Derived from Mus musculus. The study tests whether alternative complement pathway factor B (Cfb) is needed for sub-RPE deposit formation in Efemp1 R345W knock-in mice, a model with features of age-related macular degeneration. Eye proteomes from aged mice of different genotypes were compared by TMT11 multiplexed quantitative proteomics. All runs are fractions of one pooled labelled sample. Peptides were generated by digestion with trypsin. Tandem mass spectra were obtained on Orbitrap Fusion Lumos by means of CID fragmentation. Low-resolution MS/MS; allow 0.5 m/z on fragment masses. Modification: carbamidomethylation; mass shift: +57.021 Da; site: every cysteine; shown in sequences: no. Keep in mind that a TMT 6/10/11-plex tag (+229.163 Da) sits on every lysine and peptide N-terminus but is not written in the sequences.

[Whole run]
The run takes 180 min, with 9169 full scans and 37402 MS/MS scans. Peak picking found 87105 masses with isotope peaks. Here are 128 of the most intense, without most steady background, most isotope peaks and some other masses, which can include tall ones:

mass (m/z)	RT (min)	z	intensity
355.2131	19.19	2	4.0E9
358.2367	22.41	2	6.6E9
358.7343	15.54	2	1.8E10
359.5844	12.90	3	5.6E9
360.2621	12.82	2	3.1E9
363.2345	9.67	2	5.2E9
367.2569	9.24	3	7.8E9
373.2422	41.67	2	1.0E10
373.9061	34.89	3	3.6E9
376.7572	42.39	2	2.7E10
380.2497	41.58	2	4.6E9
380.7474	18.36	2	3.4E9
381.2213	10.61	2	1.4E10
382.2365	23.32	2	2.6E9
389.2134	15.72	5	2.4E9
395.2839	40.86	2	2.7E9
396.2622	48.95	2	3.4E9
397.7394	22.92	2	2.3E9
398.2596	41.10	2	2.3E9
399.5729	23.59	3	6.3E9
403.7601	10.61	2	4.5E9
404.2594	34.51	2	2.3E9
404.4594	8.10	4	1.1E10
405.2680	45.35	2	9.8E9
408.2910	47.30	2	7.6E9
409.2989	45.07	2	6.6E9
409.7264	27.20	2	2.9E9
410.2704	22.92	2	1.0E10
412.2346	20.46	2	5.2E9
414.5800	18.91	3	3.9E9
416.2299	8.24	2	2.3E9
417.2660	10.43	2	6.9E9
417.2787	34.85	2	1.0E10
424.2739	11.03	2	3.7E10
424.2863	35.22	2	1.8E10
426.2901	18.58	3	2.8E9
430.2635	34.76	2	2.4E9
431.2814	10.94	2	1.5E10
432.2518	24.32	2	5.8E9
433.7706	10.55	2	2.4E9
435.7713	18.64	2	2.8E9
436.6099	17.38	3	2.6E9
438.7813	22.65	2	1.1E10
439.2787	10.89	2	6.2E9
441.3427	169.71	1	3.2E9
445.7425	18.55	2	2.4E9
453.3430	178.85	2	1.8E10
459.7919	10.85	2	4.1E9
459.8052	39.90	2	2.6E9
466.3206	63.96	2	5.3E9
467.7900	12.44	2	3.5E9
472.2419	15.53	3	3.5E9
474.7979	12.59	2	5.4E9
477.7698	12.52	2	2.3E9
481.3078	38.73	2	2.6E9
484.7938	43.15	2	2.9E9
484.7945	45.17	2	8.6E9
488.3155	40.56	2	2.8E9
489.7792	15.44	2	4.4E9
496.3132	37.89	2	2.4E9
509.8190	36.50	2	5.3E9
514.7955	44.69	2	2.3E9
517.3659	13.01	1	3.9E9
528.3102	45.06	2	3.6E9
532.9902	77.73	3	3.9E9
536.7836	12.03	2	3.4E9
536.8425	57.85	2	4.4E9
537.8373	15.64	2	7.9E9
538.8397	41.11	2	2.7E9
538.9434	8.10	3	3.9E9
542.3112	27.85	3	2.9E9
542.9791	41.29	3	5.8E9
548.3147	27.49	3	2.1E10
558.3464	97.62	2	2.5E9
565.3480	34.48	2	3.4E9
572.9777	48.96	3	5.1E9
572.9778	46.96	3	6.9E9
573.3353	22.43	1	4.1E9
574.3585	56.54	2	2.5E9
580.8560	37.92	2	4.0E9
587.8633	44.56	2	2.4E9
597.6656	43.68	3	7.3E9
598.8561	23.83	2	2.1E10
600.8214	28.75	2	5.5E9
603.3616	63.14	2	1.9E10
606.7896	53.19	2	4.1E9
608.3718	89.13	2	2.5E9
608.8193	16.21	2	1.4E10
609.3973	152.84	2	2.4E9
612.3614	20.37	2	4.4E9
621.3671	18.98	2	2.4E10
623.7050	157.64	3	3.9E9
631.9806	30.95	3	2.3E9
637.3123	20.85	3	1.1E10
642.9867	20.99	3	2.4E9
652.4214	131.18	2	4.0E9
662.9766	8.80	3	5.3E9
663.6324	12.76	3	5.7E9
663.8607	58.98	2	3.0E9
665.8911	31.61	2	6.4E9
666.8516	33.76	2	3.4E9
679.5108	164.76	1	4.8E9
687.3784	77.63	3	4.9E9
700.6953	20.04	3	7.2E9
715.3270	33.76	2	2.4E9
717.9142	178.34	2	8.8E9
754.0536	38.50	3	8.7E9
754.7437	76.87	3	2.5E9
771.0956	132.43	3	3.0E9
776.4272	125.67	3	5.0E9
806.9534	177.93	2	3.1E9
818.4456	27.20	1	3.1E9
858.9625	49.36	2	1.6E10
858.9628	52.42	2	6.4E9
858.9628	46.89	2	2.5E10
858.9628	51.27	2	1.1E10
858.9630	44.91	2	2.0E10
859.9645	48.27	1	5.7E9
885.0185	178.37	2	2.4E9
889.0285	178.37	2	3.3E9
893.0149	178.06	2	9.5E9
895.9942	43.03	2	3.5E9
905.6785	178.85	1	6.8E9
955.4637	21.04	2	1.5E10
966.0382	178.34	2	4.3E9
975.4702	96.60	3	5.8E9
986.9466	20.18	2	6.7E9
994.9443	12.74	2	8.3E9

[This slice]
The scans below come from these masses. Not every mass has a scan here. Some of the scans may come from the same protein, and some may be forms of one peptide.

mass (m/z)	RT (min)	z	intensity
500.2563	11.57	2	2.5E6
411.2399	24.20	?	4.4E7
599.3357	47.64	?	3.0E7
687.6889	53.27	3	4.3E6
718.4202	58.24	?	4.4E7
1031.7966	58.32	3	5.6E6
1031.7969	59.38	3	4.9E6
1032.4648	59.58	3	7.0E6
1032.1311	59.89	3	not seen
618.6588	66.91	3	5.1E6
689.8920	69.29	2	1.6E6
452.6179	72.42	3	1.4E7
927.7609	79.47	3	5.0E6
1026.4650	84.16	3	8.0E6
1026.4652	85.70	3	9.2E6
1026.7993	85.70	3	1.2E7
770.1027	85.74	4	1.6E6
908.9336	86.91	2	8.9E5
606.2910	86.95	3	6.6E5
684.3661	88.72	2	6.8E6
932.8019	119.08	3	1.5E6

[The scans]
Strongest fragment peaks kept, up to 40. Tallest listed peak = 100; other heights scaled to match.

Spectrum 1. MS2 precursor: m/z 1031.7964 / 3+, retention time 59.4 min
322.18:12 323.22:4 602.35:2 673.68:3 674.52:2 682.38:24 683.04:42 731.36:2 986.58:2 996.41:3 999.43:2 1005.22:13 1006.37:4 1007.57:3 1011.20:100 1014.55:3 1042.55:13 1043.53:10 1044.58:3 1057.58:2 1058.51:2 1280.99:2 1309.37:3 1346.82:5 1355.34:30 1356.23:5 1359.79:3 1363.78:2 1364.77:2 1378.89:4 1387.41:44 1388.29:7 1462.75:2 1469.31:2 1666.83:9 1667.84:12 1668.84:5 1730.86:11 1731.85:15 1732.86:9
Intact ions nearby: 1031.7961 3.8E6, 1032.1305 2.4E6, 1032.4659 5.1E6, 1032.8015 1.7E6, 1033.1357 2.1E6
Interpreted peaks: 322.18 y2+ | 682.38 b4+ | 1346.82 y13-NH3+ | 1363.78 y13+ | 1364.77 y13+ iso1 | 1666.83 y16+ | 1730.86 b15+
Sequence: M[Oxidation]TGFNSGGNNTTTSN[Deamidated]GSPSSNSGRPDFR - tentative, 50%
Protein: Keratin, type I cytoskeletal 13 (Krt13, P08730) (or a close relative), if the peptide is right

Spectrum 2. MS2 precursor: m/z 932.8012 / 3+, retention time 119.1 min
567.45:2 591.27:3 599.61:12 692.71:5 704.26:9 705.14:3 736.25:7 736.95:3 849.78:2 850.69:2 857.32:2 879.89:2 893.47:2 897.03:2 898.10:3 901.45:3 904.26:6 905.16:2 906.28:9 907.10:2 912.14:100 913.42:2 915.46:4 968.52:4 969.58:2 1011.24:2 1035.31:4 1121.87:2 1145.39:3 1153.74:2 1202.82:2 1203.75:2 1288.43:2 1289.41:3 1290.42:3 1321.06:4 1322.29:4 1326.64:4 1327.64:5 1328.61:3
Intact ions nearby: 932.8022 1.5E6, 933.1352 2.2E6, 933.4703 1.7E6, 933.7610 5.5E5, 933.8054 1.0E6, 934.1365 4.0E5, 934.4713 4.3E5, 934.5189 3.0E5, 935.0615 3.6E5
Interpreted peaks: 599.61 y9++ | 1202.82 y17++ | 1326.64 y10+
Sequence: YVYKPVM[Oxidation]DQTCCPQYTIR - tentative, 60%
Protein: Arginyl-tRNA--protein transferase 1 (Ate1, Q9Z2A5), if the peptide is right

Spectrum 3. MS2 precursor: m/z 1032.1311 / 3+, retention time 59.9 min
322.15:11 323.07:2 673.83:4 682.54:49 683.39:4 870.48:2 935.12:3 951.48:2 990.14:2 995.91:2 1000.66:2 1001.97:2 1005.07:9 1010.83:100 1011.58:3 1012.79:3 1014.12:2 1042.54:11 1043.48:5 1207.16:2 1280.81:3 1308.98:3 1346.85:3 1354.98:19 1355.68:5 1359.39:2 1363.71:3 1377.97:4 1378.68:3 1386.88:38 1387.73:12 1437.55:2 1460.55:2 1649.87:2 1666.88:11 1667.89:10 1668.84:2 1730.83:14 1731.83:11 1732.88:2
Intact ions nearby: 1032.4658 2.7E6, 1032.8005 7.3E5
Interpreted peaks: 322.15 y2+ | 682.54 b4+ or y13++ | 935.12 y18++ | 1308.98 y26++ | 1363.71 y13+ | 1386.88 b26++ | 1666.88 y16+ | 1667.89 y16+ iso1 | 1730.83 b15+ | 1731.83 b15+ iso1
Sequence: M[Oxidation]TGFNSGGNNTTTSN[Deamidated]GSPSSNSGRPDFR as its M+1 isotope - tentative, 50%
Protein: Keratin, type I cytoskeletal 13 (Krt13, P08730) (or a close relative), if the peptide is right

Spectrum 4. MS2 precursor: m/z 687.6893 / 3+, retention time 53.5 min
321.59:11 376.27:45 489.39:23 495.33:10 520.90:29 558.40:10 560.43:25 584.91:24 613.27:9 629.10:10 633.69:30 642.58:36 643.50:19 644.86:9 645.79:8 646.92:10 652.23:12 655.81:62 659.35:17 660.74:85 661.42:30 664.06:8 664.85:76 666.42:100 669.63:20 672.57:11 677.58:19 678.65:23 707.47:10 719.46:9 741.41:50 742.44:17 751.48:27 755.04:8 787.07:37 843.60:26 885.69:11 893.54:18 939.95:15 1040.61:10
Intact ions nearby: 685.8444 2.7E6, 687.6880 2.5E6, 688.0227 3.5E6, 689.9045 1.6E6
Interpreted peaks: 376.27 y1+ | 489.39 y2+ | 495.33 b3+ | 520.90 b8++ | 560.43 y3+ | 584.91 b9++ | 613.27 b10++ | 660.74 y10++ | 707.47 y4+ | 741.41 b5+ | 742.44 b5+ iso1 | 751.48 b12++ | 787.07 b13++ | 843.60 b14++ or y13-H2O++ | 893.54 y6+ | 1040.61 b8+
Sequence: AGHM[Oxidation]VPSDQGEM[Oxidation]ALK - firm, 99%
Protein: Retinoid-inducible serine carboxypeptidase (Scpep1, Q920A5)

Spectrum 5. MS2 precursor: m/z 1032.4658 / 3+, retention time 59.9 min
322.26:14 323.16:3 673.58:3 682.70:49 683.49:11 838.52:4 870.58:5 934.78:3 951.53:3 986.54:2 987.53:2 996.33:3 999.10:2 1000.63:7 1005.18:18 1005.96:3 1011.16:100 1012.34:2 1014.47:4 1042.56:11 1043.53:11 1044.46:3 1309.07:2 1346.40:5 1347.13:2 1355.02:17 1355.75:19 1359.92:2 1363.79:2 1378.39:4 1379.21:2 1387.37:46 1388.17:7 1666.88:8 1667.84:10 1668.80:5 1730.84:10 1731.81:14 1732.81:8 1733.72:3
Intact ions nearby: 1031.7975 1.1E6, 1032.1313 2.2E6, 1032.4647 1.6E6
Interpreted peaks: 322.26 y2+ | 682.70 y13++ or b4+ | 1363.79 y13+ | 1666.88 y16+ | 1730.84 b15+
Sequence: M[Oxidation]TGFNSGGNNTTTSN[Deamidated]GSPSSNSGRPDFR as its M+2 isotope - tentative, 40%
Protein: Keratin, type I cytoskeletal 13 (Krt13, P08730) (or a close relative), if the peptide is right

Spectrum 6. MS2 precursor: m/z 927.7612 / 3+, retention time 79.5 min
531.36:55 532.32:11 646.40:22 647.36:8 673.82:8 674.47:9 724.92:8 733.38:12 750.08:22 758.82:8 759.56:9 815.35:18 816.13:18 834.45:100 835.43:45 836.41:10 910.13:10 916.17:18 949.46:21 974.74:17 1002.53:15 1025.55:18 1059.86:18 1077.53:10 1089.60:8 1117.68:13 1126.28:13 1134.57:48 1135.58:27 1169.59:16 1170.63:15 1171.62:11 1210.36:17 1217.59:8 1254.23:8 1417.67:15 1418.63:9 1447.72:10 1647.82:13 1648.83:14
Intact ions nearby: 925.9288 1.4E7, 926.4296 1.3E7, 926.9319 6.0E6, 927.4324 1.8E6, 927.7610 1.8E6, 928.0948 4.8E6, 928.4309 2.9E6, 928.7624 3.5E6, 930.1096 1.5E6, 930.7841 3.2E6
Interpreted peaks: 531.36 y5+ | 532.32 y5+ iso1 | 646.40 y6+ | 647.36 y6+ iso1 | 673.82 b10++ | 733.38 y7+ | 758.82 b12-H2O++ | 815.35 b13-H2O++ | 834.45 y8+ or b5+ | 949.46 y9+ | 974.74 y19++ or b16++ | 1002.53 b7+ | 1077.53 y10+ | 1089.60 b8+ | 1126.28 b19++ | 1134.57 y11+ | 1135.58 y11+ iso1 | 1210.36 b21++ | 1217.59 b9+ | 1417.67 y14-H2O+ | 1418.63 y14-H2O+ iso1 | 1447.72 b11+ | 1647.82 b13+ | 1648.83 b13+ iso1
Sequence: EESCVPASQETSLGQDTSDPASTR - good, 90%
Protein: A-kinase anchor protein 1, mitochondrial (Akap1, O08715)

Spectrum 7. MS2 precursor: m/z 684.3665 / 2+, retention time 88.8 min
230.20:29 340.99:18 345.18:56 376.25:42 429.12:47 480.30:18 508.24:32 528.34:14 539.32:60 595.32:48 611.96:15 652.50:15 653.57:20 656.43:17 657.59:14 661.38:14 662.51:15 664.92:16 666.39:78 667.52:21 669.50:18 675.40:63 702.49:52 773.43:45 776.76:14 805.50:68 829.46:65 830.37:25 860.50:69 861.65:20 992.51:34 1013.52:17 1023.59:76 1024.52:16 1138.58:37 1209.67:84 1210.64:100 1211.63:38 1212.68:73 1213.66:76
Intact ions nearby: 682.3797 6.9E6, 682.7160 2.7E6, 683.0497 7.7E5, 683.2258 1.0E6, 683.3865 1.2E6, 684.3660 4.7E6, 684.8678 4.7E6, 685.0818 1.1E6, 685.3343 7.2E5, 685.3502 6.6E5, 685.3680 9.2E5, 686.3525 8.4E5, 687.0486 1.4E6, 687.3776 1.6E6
Interpreted peaks: 345.18 b1+ | 376.25 y1+ | 480.30 a2+ | 508.24 b2+ | 539.32 y2+ | 595.32 b3+ | 666.39 b4+ | 667.52 b4+ iso1 | 675.40 prec-H2O++ | 702.49 y3+ | 773.43 y4+ | 829.46 b5+ | 830.37 b5+ iso1 | 860.50 y5+ | 861.65 y5+ iso1 | 992.51 b6+ | 1023.59 y6+ | 1024.52 y6+ iso1
Sequence: DYSAYYK - firm, 99%
Protein: Keratin, type I cytoskeletal 13 (Krt13, P08730) (or a close relative)

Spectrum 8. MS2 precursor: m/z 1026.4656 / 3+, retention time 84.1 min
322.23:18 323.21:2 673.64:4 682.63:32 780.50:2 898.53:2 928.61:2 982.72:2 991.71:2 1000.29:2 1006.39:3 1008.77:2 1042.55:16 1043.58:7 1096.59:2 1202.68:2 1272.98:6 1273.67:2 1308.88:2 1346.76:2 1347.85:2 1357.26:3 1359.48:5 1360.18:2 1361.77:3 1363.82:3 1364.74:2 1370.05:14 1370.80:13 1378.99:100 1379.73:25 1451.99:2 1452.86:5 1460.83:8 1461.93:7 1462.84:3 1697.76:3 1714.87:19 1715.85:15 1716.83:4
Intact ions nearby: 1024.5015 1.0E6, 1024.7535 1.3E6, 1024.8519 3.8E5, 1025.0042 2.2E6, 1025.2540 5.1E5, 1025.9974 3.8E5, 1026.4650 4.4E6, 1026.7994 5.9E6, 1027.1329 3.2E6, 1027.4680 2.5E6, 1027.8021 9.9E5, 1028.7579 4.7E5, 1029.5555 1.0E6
Interpreted peaks: 322.23 y2+ | 682.63 y13++ | 780.50 b5+ | 1202.68 y11-NH3+ | 1272.98 b24++ | 1308.88 y26++ | 1359.48 y27++ | 1363.82 y13+ | 1364.74 y13+ iso1 | 1370.05 b26-H2O++ or b26-NH3++ | 1378.99 b26++ | 1460.83 y14-H2O+ | 1461.93 y14-H2O+ iso1 | 1697.76 b15-NH3+ | 1714.87 b15+ | 1715.85 b15+ iso1
Sequence: MTGFNSGGNNTTTSN[Deamidated]GSPSSNSGRPDFR - tentative, 60%; else MTGFNSGGN[Deamidated]NTTTSNGSPSSNSGRPDFR - speculative, 10%
Protein: Keratin, type I cytoskeletal 13 (Krt13, P08730) (or a close relative), if the peptide is right

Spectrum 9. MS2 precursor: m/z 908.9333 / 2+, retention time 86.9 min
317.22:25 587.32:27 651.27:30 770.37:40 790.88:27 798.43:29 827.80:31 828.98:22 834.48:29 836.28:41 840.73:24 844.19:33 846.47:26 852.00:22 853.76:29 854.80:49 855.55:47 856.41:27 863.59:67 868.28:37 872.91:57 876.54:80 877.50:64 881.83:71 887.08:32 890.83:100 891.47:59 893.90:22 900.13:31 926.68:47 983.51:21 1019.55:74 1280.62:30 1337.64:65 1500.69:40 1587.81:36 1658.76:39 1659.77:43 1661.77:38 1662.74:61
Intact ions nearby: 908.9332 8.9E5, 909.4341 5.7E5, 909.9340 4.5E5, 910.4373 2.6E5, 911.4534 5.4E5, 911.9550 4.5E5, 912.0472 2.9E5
Interpreted peaks: 317.22 b1+ | 587.32 y6+ | 651.27 b5+ | 798.43 b6+ | 834.48 y8+ | 891.47 y9+ | 900.13 prec-H2O++ | 983.51 b9+ | 1019.55 y11+ | 1280.62 y14+ | 1337.64 y15+ | 1500.69 y16+
Sequence: SYGGGFGAGSCQLGGGR - firm, 99%
Protein: Keratin, type I cytoskeletal 13 (Krt13, P08730) (or a close relative)

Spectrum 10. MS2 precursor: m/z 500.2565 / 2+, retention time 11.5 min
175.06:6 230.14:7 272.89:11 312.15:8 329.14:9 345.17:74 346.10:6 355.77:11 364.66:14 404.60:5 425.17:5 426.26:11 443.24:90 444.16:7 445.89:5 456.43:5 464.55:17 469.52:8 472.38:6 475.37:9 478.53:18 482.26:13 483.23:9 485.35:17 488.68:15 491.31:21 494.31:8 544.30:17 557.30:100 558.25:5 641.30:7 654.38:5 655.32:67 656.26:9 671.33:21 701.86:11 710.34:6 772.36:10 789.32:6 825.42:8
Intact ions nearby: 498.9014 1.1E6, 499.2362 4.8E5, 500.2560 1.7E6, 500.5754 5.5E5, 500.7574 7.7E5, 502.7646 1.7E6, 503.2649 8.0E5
Interpreted peaks: 175.06 y1+ | 312.15 y3-NH3+ | 329.14 y3+ | 345.17 b1+ | 426.26 y4-NH3+ | 443.24 y4+ | 444.16 y4+ iso1 | 491.31 prec-H2O++ | 557.30 b3+ | 654.38 b4-NH3+ | 655.32 y6+ | 656.26 y6+ iso1 | 671.33 b4+ | 825.42 b6+
Sequence: DPDNPGR - fair, 80%
Protein: Histone acetyltransferase KAT6A (Kat6a, Q8BZ21) (or a close relative), if the peptide is right

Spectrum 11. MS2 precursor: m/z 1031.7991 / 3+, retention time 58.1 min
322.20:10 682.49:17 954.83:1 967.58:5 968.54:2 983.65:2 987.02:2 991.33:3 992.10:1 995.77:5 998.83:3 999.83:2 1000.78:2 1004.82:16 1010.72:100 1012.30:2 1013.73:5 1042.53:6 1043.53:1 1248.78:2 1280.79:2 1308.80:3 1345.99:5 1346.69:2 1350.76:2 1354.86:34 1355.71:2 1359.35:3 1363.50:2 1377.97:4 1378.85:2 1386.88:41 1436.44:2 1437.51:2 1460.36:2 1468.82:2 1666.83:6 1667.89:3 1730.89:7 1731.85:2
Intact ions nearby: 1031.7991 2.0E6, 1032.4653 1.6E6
Interpreted peaks: 322.20 y2+ | 682.49 b4+ | 1359.35 y27++ | 1386.88 b26++ | 1666.83 y16+ | 1667.89 y16+ iso1 | 1730.89 b15+ | 1731.85 b15+ iso1
Sequence: M[Oxidation]TGFNSGGNNTTTSN[Deamidated]GSPSSNSGRPDFR - fair, 65%
Protein: Keratin, type I cytoskeletal 13 (Krt13, P08730) (or a close relative), if the peptide is right

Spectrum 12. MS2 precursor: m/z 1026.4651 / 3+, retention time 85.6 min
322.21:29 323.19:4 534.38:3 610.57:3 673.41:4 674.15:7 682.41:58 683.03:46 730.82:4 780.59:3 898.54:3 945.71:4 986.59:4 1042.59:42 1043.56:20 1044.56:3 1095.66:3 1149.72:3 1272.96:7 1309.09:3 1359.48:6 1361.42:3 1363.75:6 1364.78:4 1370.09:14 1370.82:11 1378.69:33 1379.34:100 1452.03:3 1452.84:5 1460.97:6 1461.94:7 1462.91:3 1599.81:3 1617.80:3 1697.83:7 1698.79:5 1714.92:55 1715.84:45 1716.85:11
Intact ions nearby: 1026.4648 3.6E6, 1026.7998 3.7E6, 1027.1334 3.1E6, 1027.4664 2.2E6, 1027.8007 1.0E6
Interpreted peaks: 322.21 y2+ | 534.38 y4+ | 610.57 y11++ | 682.41 y13++ | 780.59 b5+ | 1095.66 b9+ | 1149.72 y23++ | 1272.96 b24++ | 1359.48 y27++ | 1363.75 y13+ | 1364.78 y13+ iso1 | 1370.09 b26-H2O++ or b26-NH3++ | 1378.69 b26++ | 1599.81 b14+ | 1697.83 b15-NH3+ | 1698.79 b15-NH3+ iso1 | 1714.92 b15+ | 1715.84 b15+ iso1
Sequence: MTGFNSGGNNTTTSN[Deamidated]GSPSSNSGRPDFR - good, 85%
Protein: Keratin, type I cytoskeletal 13 (Krt13, P08730) (or a close relative)

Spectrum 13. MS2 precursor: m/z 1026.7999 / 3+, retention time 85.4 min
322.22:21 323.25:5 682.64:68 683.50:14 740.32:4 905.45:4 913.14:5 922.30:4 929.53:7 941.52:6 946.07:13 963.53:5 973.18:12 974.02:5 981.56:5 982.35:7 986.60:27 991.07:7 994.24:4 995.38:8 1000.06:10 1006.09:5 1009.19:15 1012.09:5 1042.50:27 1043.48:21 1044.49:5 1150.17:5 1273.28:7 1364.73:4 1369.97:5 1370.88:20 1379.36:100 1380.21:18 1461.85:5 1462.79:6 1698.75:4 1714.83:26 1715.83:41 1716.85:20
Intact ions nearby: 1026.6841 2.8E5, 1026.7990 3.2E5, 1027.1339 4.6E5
Interpreted peaks: 322.22 y2+ | 682.64 y13++ | 740.32 y14++ | 963.53 b8-H2O+ | 981.56 b8+ | 1714.83 b15+
Sequence: MTGFNSGGNNTTTSN[Deamidated]GSPSSNSGRPDFR as its M+1 isotope - tentative, 55%
Protein: Keratin, type I cytoskeletal 13 (Krt13, P08730) (or a close relative), if the peptide is right

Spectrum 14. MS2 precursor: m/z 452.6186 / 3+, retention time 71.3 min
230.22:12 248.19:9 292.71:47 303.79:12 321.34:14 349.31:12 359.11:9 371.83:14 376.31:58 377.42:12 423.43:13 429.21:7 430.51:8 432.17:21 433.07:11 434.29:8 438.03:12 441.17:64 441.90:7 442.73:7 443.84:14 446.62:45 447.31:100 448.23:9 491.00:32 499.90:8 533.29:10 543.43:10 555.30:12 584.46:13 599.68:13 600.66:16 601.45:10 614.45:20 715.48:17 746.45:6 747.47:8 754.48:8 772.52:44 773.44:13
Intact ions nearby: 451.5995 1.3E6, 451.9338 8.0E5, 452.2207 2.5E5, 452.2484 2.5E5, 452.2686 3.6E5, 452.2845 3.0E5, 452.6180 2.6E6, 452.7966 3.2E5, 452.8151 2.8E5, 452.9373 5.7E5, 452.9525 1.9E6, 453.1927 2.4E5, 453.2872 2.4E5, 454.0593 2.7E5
Interpreted peaks: 292.71 y3++ | 321.34 y4++ | 349.31 b5-H2O++ | 371.83 y5++ | 376.31 y1+ | 377.42 y1+ iso1 | 446.62 prec-H2O+++ | 447.31 y2+ | 448.23 y2+ iso1 | 491.00 b8++ | 543.43 b3+ | 584.46 y3+ | 614.45 b4+ | 715.48 b5+ | 754.48 b6-H2O+ | 772.52 b6+ | 773.44 b6+ iso1
Sequence: LSIATGHAK - firm, 99%
Protein: Melanocyte protein PMEL (Pmel, Q60696)

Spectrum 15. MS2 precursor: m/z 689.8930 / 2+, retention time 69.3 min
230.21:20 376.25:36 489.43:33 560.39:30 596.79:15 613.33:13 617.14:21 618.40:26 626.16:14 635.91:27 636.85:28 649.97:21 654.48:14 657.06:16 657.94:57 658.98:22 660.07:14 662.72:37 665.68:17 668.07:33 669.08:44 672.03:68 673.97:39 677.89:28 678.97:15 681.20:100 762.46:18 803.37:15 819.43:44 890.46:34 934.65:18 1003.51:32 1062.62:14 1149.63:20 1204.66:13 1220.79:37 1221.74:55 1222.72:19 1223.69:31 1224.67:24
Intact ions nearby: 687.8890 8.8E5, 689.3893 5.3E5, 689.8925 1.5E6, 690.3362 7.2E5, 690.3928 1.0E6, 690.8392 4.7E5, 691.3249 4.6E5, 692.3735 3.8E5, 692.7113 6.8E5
Interpreted peaks: 376.25 y1+ | 489.43 y2+ | 560.39 y3+ | 681.20 prec-H2O++ | 803.37 y5+ | 819.43 b5+ | 890.46 b6+ | 934.65 y6+ | 1003.51 b7+ | 1062.62 y7+
Sequence: SQMNEALK - firm, 99%
Protein: Protein FAM151B (Fam151b, D3YUE4)

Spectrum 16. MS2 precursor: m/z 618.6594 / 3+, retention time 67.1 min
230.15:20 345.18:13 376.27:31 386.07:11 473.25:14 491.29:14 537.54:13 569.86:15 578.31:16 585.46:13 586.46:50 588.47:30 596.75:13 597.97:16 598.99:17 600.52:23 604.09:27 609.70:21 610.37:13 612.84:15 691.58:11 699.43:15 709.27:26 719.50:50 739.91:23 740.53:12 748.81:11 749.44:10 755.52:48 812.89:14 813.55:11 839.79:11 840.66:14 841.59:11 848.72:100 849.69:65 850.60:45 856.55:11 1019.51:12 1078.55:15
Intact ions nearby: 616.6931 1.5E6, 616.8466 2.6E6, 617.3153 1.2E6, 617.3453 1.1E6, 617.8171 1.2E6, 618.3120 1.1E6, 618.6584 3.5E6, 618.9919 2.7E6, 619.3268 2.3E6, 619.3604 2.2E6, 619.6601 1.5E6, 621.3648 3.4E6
Interpreted peaks: 345.18 b1+ | 376.27 y1+ | 386.07 y7+++ | 473.25 b3+ | 491.29 y2+ | 578.31 y7++ | 586.46 b4+ | 612.84 prec-H2O+++ | 691.58 y9++ | 699.43 b5+ | 739.91 b11++ | 755.52 y11++
Sequence: DGALICTSCRDK - firm, 99%
Protein: Coronin-1A (Coro1a, O89053)

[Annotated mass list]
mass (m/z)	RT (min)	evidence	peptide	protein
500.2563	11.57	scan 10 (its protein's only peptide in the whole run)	DPDNPGR (uncertain)	Kat6a (or a close relative), if the peptide is right (rests on one peptide)
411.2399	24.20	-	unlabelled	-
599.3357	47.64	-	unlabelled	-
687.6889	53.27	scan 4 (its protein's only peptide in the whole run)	AGHM[Oxidation]VPSDQGEM[Oxidation]ALK	Scpep1 (rests on one peptide)
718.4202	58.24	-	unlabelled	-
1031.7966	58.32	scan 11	M[Oxidation]TGFNSGGNNTTTSN[Deamidated]GSPSSNSGRPDFR (uncertain)	Krt13 (or a close relative), if the peptide is right
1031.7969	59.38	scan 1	M[Oxidation]TGFNSGGNNTTTSN[Deamidated]GSPSSNSGRPDFR (only a guess)	Krt13 (or a close relative), if the peptide is right
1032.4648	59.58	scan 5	M[Oxidation]TGFNSGGNNTTTSN[Deamidated]GSPSSNSGRPDFR as its M+2 isotope (only a guess)	Krt13 (or a close relative), if the peptide is right
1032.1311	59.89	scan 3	M[Oxidation]TGFNSGGNNTTTSN[Deamidated]GSPSSNSGRPDFR as its M+1 isotope (only a guess)	Krt13 (or a close relative), if the peptide is right
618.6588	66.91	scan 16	DGALICTSCRDK	Coro1a
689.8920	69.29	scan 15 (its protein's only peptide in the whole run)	SQMNEALK	Fam151b (rests on one peptide)
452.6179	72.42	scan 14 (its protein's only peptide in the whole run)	LSIATGHAK	Pmel (rests on one peptide)
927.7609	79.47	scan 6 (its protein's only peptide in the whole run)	EESCVPASQETSLGQDTSDPASTR	Akap1 (rests on one peptide)
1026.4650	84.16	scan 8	MTGFNSGGNNTTTSN[Deamidated]GSPSSNSGRPDFR (uncertain)	Krt13 (or a close relative), if the peptide is right
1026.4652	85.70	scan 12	MTGFNSGGNNTTTSN[Deamidated]GSPSSNSGRPDFR	Krt13 (or a close relative)
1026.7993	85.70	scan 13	MTGFNSGGNNTTTSN[Deamidated]GSPSSNSGRPDFR as its M+1 isotope (uncertain)	Krt13 (or a close relative), if the peptide is right
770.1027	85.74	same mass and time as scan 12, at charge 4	MTGFNSGGNNTTTSN[Deamidated]GSPSSNSGRPDFR	Krt13 (or a close relative)
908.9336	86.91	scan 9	SYGGGFGAGSCQLGGGR	Krt13 (or a close relative)
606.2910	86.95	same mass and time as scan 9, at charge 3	SYGGGFGAGSCQLGGGR	Krt13 (or a close relative)
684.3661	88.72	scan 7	DYSAYYK	Krt13 (or a close relative)
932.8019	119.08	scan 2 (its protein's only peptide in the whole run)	YVYKPVM[Oxidation]DQTCCPQYTIR (uncertain)	Ate1, if the peptide is right (rests on one peptide)

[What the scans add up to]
- Scans 7, 9 and 12: 3 peptides of Keratin, type I cytoskeletal 13 (Krt13, P08730). These scans cover residues 11-27, 143-149 and 408-435 of its 437 residues. Scans 1, 3, 5, 8, 11 and 13 may belong here too.